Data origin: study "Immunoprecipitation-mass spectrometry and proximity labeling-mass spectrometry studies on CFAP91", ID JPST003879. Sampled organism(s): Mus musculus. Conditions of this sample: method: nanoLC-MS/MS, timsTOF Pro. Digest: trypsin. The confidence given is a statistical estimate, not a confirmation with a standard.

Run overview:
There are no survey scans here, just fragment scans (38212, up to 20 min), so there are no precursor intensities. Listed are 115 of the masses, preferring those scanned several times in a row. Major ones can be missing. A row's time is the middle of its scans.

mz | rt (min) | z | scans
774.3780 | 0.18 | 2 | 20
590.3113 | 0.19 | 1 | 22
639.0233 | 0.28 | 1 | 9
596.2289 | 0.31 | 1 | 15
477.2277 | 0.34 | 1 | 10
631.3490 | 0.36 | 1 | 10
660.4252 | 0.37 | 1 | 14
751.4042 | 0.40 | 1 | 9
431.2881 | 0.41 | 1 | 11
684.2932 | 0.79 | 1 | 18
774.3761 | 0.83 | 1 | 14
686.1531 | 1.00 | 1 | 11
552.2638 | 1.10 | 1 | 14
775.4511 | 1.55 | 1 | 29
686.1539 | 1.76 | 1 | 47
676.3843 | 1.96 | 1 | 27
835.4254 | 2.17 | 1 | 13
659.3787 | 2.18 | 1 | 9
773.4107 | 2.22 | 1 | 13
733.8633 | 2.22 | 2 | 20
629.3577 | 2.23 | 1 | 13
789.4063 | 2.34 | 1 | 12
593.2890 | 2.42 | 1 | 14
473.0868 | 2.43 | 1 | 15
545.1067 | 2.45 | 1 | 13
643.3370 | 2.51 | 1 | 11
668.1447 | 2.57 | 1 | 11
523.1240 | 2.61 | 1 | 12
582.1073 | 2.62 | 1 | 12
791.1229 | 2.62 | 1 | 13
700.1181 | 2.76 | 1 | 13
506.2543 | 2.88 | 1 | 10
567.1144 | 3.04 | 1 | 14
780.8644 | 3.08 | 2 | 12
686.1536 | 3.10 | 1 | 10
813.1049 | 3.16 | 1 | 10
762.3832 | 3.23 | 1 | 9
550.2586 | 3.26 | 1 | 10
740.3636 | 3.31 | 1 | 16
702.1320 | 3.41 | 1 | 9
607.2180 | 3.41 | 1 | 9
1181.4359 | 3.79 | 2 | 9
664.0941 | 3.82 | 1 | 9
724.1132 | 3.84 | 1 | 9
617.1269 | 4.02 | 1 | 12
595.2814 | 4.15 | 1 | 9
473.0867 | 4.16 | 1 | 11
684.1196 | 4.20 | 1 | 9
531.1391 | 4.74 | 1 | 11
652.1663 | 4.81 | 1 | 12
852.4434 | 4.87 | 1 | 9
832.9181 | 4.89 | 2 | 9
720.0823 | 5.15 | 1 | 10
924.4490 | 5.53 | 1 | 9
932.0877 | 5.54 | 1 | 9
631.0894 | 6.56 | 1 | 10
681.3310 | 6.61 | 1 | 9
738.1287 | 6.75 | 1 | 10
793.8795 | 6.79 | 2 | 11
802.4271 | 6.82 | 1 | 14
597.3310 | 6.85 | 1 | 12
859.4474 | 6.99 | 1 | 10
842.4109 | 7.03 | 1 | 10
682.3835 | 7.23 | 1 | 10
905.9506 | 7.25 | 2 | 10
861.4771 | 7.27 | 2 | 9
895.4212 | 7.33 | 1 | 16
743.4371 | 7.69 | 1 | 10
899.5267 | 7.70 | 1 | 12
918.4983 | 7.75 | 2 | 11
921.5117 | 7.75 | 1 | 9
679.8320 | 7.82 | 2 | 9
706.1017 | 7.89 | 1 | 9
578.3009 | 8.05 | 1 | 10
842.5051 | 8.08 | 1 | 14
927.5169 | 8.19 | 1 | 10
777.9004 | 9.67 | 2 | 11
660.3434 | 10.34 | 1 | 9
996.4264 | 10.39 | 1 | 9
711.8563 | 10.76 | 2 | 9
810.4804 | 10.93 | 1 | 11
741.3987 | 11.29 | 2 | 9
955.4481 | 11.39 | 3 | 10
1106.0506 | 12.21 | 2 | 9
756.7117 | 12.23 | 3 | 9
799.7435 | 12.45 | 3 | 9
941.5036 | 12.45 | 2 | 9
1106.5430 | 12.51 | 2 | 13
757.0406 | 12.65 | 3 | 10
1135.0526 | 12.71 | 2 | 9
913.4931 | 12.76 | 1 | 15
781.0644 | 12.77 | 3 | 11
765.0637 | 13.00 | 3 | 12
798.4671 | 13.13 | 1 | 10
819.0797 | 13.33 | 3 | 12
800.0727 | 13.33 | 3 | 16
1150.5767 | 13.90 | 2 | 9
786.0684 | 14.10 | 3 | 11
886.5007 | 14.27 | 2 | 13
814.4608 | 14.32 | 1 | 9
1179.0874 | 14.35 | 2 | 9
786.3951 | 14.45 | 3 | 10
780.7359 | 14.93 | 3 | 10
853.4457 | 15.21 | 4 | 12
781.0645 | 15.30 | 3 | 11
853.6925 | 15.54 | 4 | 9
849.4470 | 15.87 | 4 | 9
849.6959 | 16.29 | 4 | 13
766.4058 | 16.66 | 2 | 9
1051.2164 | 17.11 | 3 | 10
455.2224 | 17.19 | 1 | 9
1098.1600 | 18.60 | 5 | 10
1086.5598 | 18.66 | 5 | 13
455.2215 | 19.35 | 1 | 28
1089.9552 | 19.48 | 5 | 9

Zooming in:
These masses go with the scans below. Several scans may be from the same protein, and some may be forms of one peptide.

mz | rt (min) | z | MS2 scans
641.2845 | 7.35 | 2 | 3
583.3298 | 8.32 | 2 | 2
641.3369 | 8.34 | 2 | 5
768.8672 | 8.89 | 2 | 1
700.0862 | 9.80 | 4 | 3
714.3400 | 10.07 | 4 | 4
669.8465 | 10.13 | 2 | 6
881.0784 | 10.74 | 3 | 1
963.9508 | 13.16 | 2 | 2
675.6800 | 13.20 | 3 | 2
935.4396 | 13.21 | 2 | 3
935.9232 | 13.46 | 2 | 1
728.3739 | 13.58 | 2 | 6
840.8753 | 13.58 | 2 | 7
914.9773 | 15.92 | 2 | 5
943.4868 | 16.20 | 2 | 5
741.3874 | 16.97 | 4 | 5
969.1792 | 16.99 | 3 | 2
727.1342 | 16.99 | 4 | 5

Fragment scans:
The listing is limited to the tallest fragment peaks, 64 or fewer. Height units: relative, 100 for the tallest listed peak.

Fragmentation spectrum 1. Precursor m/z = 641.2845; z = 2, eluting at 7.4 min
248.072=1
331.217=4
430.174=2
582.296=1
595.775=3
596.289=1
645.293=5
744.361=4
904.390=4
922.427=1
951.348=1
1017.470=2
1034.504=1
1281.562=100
Peptide: SC(+57.02)LC(+57.02)VSEDRR
Reliability: low, 60%
Could also be: another sequence or form (low, 40%)
Assignments: 248.072: b2 | 331.217: y2 | 645.293: y5-NH3 | 744.361: y6-NH3 | 904.390: y7-NH3 | 951.348: b8 | 1017.470: y8-NH3 | 1034.504: y8 | 1281.562: p

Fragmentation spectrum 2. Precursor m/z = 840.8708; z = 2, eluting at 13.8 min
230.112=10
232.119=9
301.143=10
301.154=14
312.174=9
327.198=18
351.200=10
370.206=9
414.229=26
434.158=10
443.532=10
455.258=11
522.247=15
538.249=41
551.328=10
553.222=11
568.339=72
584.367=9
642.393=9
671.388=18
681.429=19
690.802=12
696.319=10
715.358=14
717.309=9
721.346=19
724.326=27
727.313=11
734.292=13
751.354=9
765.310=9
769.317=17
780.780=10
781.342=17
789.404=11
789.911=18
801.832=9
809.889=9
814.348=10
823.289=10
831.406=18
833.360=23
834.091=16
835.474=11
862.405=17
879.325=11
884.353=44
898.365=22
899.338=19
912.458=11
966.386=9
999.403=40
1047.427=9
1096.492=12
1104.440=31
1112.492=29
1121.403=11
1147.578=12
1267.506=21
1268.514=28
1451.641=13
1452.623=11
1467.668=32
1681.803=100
Peptide: no peptide assigned

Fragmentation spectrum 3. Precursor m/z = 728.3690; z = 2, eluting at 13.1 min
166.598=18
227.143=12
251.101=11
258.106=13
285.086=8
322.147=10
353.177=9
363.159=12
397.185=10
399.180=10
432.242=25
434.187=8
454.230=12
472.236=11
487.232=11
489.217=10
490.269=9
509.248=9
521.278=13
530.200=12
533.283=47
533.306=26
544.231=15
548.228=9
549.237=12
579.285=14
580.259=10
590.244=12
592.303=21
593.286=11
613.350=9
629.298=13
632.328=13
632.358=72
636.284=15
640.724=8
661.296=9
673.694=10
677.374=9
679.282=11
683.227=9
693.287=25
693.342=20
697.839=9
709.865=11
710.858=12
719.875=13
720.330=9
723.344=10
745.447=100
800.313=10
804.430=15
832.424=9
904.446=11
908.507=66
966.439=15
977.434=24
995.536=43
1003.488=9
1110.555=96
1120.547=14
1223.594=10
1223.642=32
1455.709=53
Peptide: MTIDSYIVTGDIK
Reliability: high, 99%
Assignments: 251.101: SY internal | 432.242: y4 | 533.283: y5 | 548.228: b5 | 632.358: y6 | 693.287: b6-H2O | 745.447: y7 | 908.507: y8 | 995.536: y9 | 1110.555: y10 | 1223.642: y11

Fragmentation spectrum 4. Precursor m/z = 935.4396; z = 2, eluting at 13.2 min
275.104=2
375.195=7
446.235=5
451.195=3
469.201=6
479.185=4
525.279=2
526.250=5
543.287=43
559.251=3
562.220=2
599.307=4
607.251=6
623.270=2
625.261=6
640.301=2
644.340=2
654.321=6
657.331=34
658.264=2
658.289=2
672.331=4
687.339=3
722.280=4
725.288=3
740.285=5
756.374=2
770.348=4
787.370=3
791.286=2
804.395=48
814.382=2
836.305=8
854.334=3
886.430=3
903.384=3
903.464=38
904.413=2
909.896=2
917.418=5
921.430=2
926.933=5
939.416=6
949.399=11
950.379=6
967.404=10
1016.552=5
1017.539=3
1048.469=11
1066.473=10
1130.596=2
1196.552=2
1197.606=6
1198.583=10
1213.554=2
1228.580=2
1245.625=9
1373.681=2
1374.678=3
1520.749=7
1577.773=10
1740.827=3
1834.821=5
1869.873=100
Peptide: EYGFQDNLVFNPANNK
Reliability: high, 99%
Assignments: 275.104: b2-H2O | 375.195: y3 | 446.235: y4 | 479.185: b4-H2O | 543.287: y5 | 607.251: b5-H2O | 625.261: b5 | 640.301: y6-NH3 | 657.331: y6 | 687.339: y12++ | 722.280: b6-H2O | 740.285: b6 | 787.370: y7-NH3 | 804.395: y7 | 836.305: b7-H2O | 854.334: b7 | 886.430: y8-NH3 | 903.464: y8 | 926.933: p-NH3++ | 939.416: a8 | 949.399: b8-H2O | 950.379: b8-NH3 | 967.404: b8 | 1016.552: y9 | 1048.469: b9-H2O | 1066.473: b9 | 1130.596: y10 | 1213.554: b10 | 1228.580: y11-NH3 | 1245.625: y11 | 1373.681: y12 | 1374.678: y12 M+1 | 1520.749: y13 | 1577.773: y14 | 1740.827: y15 | 1869.873: p

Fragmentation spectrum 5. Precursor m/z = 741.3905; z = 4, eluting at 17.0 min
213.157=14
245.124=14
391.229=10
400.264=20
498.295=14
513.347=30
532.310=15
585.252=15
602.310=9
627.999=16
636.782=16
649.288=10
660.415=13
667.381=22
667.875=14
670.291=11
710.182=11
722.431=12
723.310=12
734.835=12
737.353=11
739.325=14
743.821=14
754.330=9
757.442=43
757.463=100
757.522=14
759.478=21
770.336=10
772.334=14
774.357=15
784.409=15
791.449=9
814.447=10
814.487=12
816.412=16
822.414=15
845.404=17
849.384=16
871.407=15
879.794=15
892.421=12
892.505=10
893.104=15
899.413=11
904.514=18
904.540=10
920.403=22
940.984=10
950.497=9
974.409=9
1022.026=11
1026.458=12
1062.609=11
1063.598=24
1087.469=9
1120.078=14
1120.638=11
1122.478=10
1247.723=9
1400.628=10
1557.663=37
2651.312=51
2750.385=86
Peptide: LVVWDIH(+57.02)YPSSTSSSAISAFPFIKPR
Reliability: very low, 20%
Could also be: LVVWD(+57.02)IHYPSSTSSSAISAFPFIKPR (very low, 10%); (+57.02)-LVVWDIHYPSSTSSSAISAFPFIKPR (very low, 10%); another sequence or form (low, 60%)
Localization is not certain.
Assignments (top candidate): 213.157: b2 | 400.264: y3 | 513.347: y4 | 660.415: y5 | 667.381: y12++ | 757.463: y6 | 822.414: y22+++ | 904.540: y7 | 950.497: y25+++ | 1022.026: y19++ | 1062.609: y9 | 2651.312: y23 | 2750.385: y24

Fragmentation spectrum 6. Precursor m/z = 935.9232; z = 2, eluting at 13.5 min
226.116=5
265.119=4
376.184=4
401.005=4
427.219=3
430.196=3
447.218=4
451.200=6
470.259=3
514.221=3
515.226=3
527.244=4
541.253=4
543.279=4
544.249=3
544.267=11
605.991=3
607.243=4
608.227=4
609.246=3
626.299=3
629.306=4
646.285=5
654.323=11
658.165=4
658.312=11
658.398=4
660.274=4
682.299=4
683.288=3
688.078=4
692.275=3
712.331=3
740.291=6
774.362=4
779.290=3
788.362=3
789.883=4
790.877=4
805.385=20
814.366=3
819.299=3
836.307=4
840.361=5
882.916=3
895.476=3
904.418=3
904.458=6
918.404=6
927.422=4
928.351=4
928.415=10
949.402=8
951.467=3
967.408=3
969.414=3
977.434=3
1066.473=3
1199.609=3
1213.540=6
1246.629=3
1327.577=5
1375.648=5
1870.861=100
Peptide: EYGFQDNLVFNPANN(+0.98)K
Reliability: very low, 25%
Could also be: EYGFQDNLVFNPAN(+0.98)NK (very low, 5%); another sequence or form (medium, 70%)
Localization is not certain.
Assignments (top candidate): 265.119: a2 | 376.184: y3 | 430.196: y4-NH3 | 447.218: y4 | 527.244: y5-NH3 | 544.267: y5 | 607.243: b5-H2O | 608.227: b5-NH3 | 658.312: y6 | 740.291: b6 | 788.362: y7-NH3 | 789.883: y14++ | 805.385: y7 | 836.307: b7-H2O | 904.458: y8 | 927.422: p-NH3++ | 949.402: b8-H2O | 967.408: b8 | 1066.473: b9 | 1213.540: b10 | 1246.629: y11 | 1327.577: b11 | 1870.861: p

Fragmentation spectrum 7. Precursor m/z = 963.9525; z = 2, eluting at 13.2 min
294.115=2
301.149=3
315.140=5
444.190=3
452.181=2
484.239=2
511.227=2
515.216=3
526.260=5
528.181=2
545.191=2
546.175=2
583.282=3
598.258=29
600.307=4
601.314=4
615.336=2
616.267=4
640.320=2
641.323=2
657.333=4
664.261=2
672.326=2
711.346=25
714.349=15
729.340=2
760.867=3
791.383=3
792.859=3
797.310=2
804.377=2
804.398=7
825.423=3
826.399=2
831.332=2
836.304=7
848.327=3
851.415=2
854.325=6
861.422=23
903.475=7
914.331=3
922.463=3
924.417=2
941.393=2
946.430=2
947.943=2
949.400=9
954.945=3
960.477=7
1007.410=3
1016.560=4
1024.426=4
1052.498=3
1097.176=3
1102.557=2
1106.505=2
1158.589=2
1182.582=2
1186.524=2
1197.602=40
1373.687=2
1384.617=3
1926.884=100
Peptide: not identified

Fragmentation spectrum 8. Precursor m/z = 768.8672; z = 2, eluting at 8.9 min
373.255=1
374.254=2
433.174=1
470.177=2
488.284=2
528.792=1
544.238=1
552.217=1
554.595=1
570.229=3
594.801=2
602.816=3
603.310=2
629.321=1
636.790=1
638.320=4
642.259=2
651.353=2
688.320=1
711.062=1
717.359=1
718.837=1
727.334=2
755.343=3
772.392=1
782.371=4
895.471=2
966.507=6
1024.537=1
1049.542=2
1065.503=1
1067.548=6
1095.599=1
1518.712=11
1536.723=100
Peptide: TC(+57.02)AHTAIMYDVVR
Reliability: high, 99%
Assignments: 373.255: y3 | 470.177: b4 | 488.284: y4 | 602.816: y10++ | 629.321: y11-H2O++ | 638.320: y11++ | 642.259: b6 | 651.353: y5 | 755.343: b7 | 895.471: y7 | 966.507: y8 | 1049.542: y9-H2O | 1067.548: y9 | 1536.723: p

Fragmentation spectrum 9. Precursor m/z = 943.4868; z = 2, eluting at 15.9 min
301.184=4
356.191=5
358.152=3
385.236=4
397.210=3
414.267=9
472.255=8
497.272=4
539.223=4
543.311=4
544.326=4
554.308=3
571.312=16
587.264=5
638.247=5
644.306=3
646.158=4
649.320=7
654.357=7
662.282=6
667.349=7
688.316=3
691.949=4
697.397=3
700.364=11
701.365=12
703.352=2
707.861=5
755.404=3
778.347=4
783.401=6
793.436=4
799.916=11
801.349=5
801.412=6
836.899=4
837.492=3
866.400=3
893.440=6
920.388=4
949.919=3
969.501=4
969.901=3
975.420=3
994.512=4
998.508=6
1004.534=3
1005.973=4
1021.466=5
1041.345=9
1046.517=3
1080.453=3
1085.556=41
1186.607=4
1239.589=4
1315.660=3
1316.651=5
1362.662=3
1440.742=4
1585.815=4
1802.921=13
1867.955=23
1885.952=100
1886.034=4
Peptide: unidentified

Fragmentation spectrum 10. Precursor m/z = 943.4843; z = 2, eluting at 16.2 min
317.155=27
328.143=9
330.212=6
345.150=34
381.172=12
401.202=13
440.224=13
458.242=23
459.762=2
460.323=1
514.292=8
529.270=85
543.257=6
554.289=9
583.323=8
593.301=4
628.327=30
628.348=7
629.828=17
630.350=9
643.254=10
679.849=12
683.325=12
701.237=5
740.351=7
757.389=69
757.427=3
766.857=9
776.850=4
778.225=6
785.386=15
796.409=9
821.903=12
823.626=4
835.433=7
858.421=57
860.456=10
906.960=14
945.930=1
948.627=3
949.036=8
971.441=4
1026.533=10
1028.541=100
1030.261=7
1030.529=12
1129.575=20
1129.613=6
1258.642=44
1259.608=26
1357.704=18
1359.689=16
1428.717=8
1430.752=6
Peptide: (+57.02)-WTLAVETPAC(+57.02)TLELPK
Reliability: low, 40%
Could also be: another sequence or form (low, 60%)
Assignments: 317.155: a2 | 345.150: b2 | 401.202: AVET internal | 440.224: b3-H2O | 458.242: b3 | 529.270: b4 | 543.257: PAC(+57.02)TL internal | 628.348: b5 | 629.828: y11++ | 757.389: b6 | 858.421: b7 | 860.456: y7 | 1026.533: b9 | 1028.541: y9 | 1129.575: y10 | 1258.642: y11 | 1357.704: y12 | 1428.717: y13

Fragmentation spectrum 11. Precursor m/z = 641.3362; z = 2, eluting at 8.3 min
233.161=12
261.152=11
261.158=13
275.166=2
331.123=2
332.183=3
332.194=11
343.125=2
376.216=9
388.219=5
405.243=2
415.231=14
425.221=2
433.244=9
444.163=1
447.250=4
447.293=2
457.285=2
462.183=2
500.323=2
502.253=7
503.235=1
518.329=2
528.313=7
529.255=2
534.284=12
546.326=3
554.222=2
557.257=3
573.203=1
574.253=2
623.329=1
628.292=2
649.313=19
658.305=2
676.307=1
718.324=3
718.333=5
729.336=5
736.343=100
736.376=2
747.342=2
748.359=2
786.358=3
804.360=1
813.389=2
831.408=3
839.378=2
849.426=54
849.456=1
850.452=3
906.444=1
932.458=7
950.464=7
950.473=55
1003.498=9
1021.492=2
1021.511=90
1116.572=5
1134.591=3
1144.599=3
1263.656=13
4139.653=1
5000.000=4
Peptide: FLATISDSATQK
Reliability: high, 99%
Assignments: 233.161: a2 | 261.158: b2 | 275.166: y2 | 332.194: b3 | 376.216: y3 | 415.231: b4-H2O | 425.221: y8++ | 433.244: b4 | 447.250: y4 | 502.253: y10-H2O++ | 518.329: a5 | 528.313: b5-H2O | 534.284: y5 | 546.326: b5 | 649.313: y6 | 718.333: y7-H2O | 736.343: y7 | 831.408: y8-H2O | 849.426: y8 | 906.444: b9 | 932.458: y9-H2O | 950.473: y9 | 1003.498: y10-H2O | 1021.511: y10 | 1116.572: y11-H2O | 1134.591: y11

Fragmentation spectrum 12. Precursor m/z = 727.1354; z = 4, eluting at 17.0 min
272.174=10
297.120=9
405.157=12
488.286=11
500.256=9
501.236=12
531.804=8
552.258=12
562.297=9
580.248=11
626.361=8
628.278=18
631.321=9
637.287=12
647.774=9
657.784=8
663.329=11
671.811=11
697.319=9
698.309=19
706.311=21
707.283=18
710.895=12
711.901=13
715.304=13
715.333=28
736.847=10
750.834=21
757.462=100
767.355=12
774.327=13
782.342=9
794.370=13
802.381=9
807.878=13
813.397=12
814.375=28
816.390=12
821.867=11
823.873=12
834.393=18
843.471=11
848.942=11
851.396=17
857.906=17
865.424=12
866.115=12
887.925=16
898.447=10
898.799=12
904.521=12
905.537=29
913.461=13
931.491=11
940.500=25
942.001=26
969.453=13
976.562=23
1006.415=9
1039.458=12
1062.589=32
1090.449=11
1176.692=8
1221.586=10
Peptide: LVVWDIHYPSSTSSSAISAFPFIKPR
Reliability: fairly high, 90%
Assignments: 272.174: y2 | 488.286: y8++ | 531.804: y9++ | 562.297: b9++ | 710.895: y13++ | 757.462: y6 | 865.424: y23+++ | 898.447: y24+++ | 904.521: y7 | 913.461: b17-H2O++ | 931.491: y25+++ | 940.500: y18++ | 1062.589: y9

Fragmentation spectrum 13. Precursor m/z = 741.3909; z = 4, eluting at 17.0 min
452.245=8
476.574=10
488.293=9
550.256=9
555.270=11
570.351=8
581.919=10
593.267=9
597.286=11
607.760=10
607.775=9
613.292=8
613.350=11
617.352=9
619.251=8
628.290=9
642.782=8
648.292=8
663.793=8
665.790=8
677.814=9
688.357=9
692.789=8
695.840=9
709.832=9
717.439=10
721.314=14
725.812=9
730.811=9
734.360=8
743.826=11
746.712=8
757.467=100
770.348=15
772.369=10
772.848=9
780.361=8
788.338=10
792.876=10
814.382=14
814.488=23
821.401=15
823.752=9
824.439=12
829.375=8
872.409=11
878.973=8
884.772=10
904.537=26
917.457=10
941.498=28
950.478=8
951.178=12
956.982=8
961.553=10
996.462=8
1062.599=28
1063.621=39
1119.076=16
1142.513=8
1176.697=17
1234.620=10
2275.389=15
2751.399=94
Peptide: LVVWDIH(+57.02)YPSSTSSSAISAFPFIKPR
Reliability: very low, 20%
Could also be: (+57.02)-LVVWDIHYPSSTSSSAISAFPFIKPR (very low, 15%); another sequence or form (medium, 65%)
Localization is not certain.
Assignments (top candidate): 488.293: y8++ | 757.467: y6 | 904.537: y7 | 917.457: y24+++ | 950.478: y25+++ | 1062.599: y9 | 1119.076: y20++

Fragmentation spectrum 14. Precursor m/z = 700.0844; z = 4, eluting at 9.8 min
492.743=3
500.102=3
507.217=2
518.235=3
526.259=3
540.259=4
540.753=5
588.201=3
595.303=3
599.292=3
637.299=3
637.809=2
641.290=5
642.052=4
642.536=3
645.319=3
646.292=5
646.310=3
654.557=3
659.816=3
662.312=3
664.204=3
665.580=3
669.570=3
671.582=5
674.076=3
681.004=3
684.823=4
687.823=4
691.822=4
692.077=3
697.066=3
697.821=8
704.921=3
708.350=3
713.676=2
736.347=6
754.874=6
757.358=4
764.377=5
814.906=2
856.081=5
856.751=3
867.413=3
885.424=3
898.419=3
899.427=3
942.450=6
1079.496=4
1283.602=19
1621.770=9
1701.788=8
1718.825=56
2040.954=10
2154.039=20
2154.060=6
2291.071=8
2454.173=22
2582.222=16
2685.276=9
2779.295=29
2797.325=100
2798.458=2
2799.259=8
Peptide: NTQYHLQGHPNIISC(+57.02)LC(+57.02)VSEDRR
Reliability: high, 99%
Assignments: 507.217: b4 | 540.259: b9++ | 637.299: b11-NH3++ | 641.290: y10++ | 646.310: y21++++ | 662.312: y5 | 681.004: y17+++ | 697.821: y11++ | 757.358: b6 | 764.377: y19+++ | 867.413: b7-H2O | 885.424: b7 | 942.450: b8 | 1079.496: b9 | 1621.770: y13 | 1701.788: y14-NH3 | 1718.825: y14 | 2040.954: y17 | 2154.060: y18 | 2291.071: y19 | 2454.173: y20 | 2582.222: y21 | 2797.325: p

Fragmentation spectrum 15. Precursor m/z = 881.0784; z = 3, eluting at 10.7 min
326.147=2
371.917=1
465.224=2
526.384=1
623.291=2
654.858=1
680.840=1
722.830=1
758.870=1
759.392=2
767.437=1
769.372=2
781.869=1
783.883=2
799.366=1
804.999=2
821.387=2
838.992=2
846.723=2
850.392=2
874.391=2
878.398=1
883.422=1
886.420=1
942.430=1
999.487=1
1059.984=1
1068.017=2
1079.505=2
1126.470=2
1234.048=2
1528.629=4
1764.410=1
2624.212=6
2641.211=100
Peptide: NTQYHLQGHPNIISC(+57.02)LC(+57.02)VSEDR
Reliability: fairly high, 90%
Assignments: 326.147: b3-H2O | 781.869: y13++ | 850.392: y14++ | 878.398: y7 | 942.430: b8 | 999.487: y17++ | 1059.984: b18-NH3++ | 1068.017: y18++ | 1079.505: b9 | 1234.048: b21++ | 2641.211: p

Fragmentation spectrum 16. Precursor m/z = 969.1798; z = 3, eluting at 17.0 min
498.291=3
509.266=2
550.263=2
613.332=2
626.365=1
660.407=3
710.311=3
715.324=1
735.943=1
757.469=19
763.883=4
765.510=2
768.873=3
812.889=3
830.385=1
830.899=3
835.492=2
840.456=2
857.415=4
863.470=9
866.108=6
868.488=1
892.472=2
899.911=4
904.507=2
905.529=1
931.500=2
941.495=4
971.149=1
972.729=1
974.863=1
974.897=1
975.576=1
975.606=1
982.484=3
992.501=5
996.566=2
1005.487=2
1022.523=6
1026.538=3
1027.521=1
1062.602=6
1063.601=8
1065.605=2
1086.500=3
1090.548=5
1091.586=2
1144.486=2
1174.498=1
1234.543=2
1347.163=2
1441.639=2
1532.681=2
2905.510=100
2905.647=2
Peptide: LVVWDIHYPSSTSSSAISAFPFIKPR
Reliability: fairly high, 90%
Assignments: 613.332: b5 | 660.407: y5 | 757.469: y6 | 830.385: b15++ | 863.470: b7 | 931.500: y18-H2O++ | 975.576: y8 | 992.501: b19-H2O++ | 1026.538: b8 | 1062.602: y9 | 1090.548: y20++ | 1347.163: y24++ | 2905.510: p

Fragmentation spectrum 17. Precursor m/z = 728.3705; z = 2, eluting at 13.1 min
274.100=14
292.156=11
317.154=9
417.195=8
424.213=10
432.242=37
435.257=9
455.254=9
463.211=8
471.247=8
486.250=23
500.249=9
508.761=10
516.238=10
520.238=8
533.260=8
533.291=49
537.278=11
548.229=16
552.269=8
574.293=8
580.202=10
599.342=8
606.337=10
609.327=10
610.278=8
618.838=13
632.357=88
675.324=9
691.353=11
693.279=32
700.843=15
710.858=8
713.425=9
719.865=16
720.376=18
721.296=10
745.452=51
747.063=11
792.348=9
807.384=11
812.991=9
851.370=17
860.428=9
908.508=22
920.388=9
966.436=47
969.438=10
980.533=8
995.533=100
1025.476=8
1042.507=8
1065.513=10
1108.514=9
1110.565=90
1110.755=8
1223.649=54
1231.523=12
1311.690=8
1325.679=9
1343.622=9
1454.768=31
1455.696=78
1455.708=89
The same precursor as scan 3 and at about the same time. Recurring here: that scan's y4, y5, y6, y7, y8, y9, y10 and y11.
Peptide: MTIDSYIVTGDIK
Reliability: high, 99%
Assignments: 274.100: TGD internal | 417.195: TIDS internal | 432.242: y4 | 520.238: a5 | 533.291: y5 | 548.229: b5 | 632.357: y6 | 693.279: b6-H2O | 719.865: p-NH3++ | 745.452: y7 | 908.508: y8 | 995.533: y9 | 1110.565: y10 | 1223.649: y11

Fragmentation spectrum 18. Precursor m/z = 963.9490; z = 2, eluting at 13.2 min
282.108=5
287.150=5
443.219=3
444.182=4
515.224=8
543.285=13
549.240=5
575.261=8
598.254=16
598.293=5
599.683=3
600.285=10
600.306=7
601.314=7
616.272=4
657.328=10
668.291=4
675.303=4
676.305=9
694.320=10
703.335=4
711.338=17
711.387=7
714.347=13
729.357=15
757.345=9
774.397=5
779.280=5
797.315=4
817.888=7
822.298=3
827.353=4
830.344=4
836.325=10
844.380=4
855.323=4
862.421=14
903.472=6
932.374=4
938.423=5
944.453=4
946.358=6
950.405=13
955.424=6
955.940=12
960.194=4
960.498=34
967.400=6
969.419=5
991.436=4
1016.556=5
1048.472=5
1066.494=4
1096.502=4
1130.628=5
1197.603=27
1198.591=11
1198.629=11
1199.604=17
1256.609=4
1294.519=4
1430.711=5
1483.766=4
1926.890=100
Peptide: unidentified

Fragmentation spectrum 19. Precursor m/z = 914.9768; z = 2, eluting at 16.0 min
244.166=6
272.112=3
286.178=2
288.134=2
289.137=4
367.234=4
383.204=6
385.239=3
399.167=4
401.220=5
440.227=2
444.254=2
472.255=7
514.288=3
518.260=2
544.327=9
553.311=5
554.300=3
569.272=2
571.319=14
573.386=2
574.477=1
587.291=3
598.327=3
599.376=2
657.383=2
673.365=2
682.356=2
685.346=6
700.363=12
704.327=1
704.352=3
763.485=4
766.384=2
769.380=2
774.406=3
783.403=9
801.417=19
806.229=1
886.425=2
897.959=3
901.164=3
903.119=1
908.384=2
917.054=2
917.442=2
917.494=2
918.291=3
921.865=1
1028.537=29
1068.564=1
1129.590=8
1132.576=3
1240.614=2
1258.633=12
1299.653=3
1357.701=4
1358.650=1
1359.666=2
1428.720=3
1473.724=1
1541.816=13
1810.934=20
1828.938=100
Peptide: WTLAVETPAC(+57.02)TLELPK
Reliability: high, 99%
Assignments: 244.166: y2 | 286.178: TLA internal | 288.134: b2 | 383.204: b3-H2O | 401.220: b3 | 472.255: b4 | 553.311: b5-H2O | 571.319: b5 | 599.376: y5 | 682.356: b6-H2O | 700.363: b6 | 783.403: b7-H2O | 801.417: b7 | 1028.537: y9 | 1129.590: y10 | 1240.614: y11-H2O | 1258.633: y11 | 1357.701: y12 | 1428.720: y13 | 1541.816: y14 | 1828.938: p

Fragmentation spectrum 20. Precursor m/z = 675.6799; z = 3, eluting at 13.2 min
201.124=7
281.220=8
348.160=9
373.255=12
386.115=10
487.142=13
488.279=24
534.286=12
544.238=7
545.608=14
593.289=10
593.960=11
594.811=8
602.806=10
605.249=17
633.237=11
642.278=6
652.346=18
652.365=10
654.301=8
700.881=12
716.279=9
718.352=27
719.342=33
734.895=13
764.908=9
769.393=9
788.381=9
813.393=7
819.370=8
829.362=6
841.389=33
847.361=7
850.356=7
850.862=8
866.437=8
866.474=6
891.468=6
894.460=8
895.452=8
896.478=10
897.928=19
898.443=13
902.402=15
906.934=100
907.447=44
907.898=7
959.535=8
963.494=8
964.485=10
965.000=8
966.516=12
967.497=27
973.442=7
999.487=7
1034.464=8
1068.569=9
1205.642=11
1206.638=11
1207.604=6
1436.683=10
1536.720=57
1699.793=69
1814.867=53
Relative to scan 8, the neutral mass is about 488.30 Da heavier. Recurring here: scan 8's y3, y4, y8 and y10++.
Peptide: VILYTC(+57.02)AHTAIMYDVVR
Reliability: high, 99%
Assignments: 373.255: y3 | 488.279: y4 | 534.286: y9++ | 602.806: y10++ | 718.352: y12++ | 769.393: b13++ | 841.389: y14-H2O++ | 897.928: y15-H2O++ | 898.443: y15-NH3++ | 906.934: y15++ | 963.494: y16++ | 966.516: y8 | 1536.720: y13 | 1699.793: y14

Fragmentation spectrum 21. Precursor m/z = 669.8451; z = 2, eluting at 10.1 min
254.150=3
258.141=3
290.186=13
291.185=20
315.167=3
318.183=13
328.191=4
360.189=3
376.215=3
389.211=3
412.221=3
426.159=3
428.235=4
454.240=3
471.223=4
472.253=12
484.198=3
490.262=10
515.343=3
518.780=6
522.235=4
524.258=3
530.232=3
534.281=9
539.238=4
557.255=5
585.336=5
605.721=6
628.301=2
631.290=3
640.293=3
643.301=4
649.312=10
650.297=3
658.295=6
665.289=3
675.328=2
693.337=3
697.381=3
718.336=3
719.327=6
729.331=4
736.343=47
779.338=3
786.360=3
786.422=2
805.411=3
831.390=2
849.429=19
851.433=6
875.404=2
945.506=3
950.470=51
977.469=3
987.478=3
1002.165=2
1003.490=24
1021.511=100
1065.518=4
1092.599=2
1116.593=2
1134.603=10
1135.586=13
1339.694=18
Against scan 11, this peptide measures about 57.02 Da heavier. The peaks in common include scan 11's y3, y5, y6, y7, y8, y9, y10 and y11. Shifted by that mass: scan 11's b2 to 318.183, b3 to 389.211, b4 to 490.262.
Peptide: (+57.02)-FLATISDSATQK
Reliability: fairly high, 85%
Could also be: another sequence or form (very low, 15%)
Assignments: 258.141: y2-NH3 | 290.186: a2 | 318.183: b2 | 376.215: y3 | 389.211: b3 | 472.253: b4-H2O | 490.262: b4 | 534.281: y5 | 585.336: b5-H2O | 631.290: y6-H2O | 649.312: y6 | 718.336: y7-H2O | 719.327: y7-NH3 | 736.343: y7 | 805.411: b7 | 849.429: y8 | 950.470: y9 | 1003.490: y10-H2O | 1021.511: y10 | 1116.593: y11-H2O | 1134.603: y11

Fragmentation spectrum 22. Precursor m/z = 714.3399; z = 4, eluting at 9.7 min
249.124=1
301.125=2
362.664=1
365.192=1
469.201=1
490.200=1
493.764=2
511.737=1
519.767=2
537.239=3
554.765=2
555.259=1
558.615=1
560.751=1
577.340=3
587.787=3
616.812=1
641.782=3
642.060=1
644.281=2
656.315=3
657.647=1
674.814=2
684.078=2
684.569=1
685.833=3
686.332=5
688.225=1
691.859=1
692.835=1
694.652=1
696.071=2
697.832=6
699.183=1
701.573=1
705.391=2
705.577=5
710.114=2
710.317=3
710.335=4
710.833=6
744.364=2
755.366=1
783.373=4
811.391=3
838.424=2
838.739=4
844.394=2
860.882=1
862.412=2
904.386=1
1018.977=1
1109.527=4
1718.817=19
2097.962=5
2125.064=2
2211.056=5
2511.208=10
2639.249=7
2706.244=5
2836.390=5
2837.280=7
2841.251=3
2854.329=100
Peptide: NTQYHLQGH(+57.02)PNIISC(+57.02)LC(+57.02)VSEDRR
Reliability: very low, 35%
Could also be: another sequence or form (medium, 65%)
Assignments: 490.200: b4-NH3 | 644.281: b5 | 685.833: y22++++ | 697.832: y11++ | 744.364: y6-NH3 | 783.373: y19+++ | 811.391: y13++ | 904.386: y7-NH3 | 1718.817: y14 | 2097.962: y17 | 2211.056: y18 | 2511.208: y20 | 2639.249: y21 | 2854.329: p

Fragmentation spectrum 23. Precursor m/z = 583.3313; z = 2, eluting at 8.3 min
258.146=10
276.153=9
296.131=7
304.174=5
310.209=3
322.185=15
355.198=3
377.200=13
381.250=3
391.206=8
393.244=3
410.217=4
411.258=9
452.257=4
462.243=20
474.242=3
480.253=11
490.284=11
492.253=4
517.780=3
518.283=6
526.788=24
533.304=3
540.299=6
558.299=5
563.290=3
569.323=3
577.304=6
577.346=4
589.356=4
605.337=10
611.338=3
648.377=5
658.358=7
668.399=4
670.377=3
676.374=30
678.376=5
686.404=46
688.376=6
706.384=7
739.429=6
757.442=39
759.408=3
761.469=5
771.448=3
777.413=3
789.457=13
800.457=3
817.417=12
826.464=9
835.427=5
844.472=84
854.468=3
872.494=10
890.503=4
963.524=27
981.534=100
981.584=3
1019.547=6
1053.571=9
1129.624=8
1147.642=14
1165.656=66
Peptide: LAHSAPVLTEK
Reliability: high, 99%
Assignments: 258.146: y2-H2O | 276.153: y2 | 296.131: AHS internal | 304.174: b3-H2O | 310.209: PVL internal | 322.185: b3 | 355.198: SAPV internal | 377.200: y3 | 381.250: APVL internal | 391.206: b4-H2O | 411.258: PVLT internal | 452.257: a5 | 462.243: b5-H2O | 480.253: b5 | 490.284: y4 | 517.780: y10-H2O++ | 526.788: y10++ | 540.299: PVLTE internal | 577.304: b6 | 589.356: y5 | 648.377: a7 | 658.358: b7-H2O | 668.399: y6-H2O | 676.374: b7 | 686.404: y6 | 739.429: y7-H2O | 757.442: y7 | 771.448: b8-H2O | 789.457: b8 | 826.464: y8-H2O | 844.472: y8 | 872.494: b9-H2O | 890.503: b9 | 963.524: y9-H2O | 981.534: y9 | 1019.547: b10 | 1165.656: p

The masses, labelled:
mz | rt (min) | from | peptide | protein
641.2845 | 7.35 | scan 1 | SC(+57.02)LC(+57.02)VSEDRR (uncertain) | Cfap251, if the peptide is right
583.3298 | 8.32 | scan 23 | LAHSAPVLTEK | Cfap251
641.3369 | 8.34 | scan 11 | FLATISDSATQK | Cfap251
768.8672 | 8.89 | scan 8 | TC(+57.02)AHTAIMYDVVR | Cfap251
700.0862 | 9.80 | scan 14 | NTQYHLQGHPNIISC(+57.02)LC(+57.02)VSEDRR | Cfap251
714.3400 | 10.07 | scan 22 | NTQYHLQGH(+57.02)PNIISC(+57.02)LC(+57.02)VSEDRR (only a guess) | Cfap251, if the peptide is right
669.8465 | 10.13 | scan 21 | (+57.02)-FLATISDSATQK | Cfap251
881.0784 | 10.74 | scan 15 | NTQYHLQGHPNIISC(+57.02)LC(+57.02)VSEDR | Cfap251
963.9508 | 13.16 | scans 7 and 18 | no label | -
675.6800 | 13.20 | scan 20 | VILYTC(+57.02)AHTAIMYDVVR | Cfap251
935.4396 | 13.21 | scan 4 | EYGFQDNLVFNPANNK | Cfap251
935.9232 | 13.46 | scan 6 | EYGFQDNLVFNPANN(+0.98)K (only a guess) | Cfap251, if the peptide is right
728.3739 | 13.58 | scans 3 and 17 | MTIDSYIVTGDIK | Cfap251
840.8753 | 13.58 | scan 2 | no label | -
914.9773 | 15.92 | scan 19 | WTLAVETPAC(+57.02)TLELPK | Cfap251
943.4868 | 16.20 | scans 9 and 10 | (+57.02)-WTLAVETPAC(+57.02)TLELPK (only a guess) | Cfap251, if the peptide is right
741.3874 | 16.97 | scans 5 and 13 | LVVWDIH(+57.02)YPSSTSSSAISAFPFIKPR (only a guess) | Cfap251, if the peptide is right
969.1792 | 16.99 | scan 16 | LVVWDIHYPSSTSSSAISAFPFIKPR | Cfap251
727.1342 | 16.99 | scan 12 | LVVWDIHYPSSTSSSAISAFPFIKPR | Cfap251

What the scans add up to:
- Scans 3, 4, 8, 11, 12, 14, 15, 16, 17, 19, 20, 21 and 23: 10 peptides of Cilia- and flagella-associated protein 251 (Cfap251, E9Q743). These scans cover residues 422-461, 509-520, 526-557, 579-589, 619-644 and 658-670 of its 1299 residues. Scans 1, 5, 6, 10, 13 and 22 may belong here too.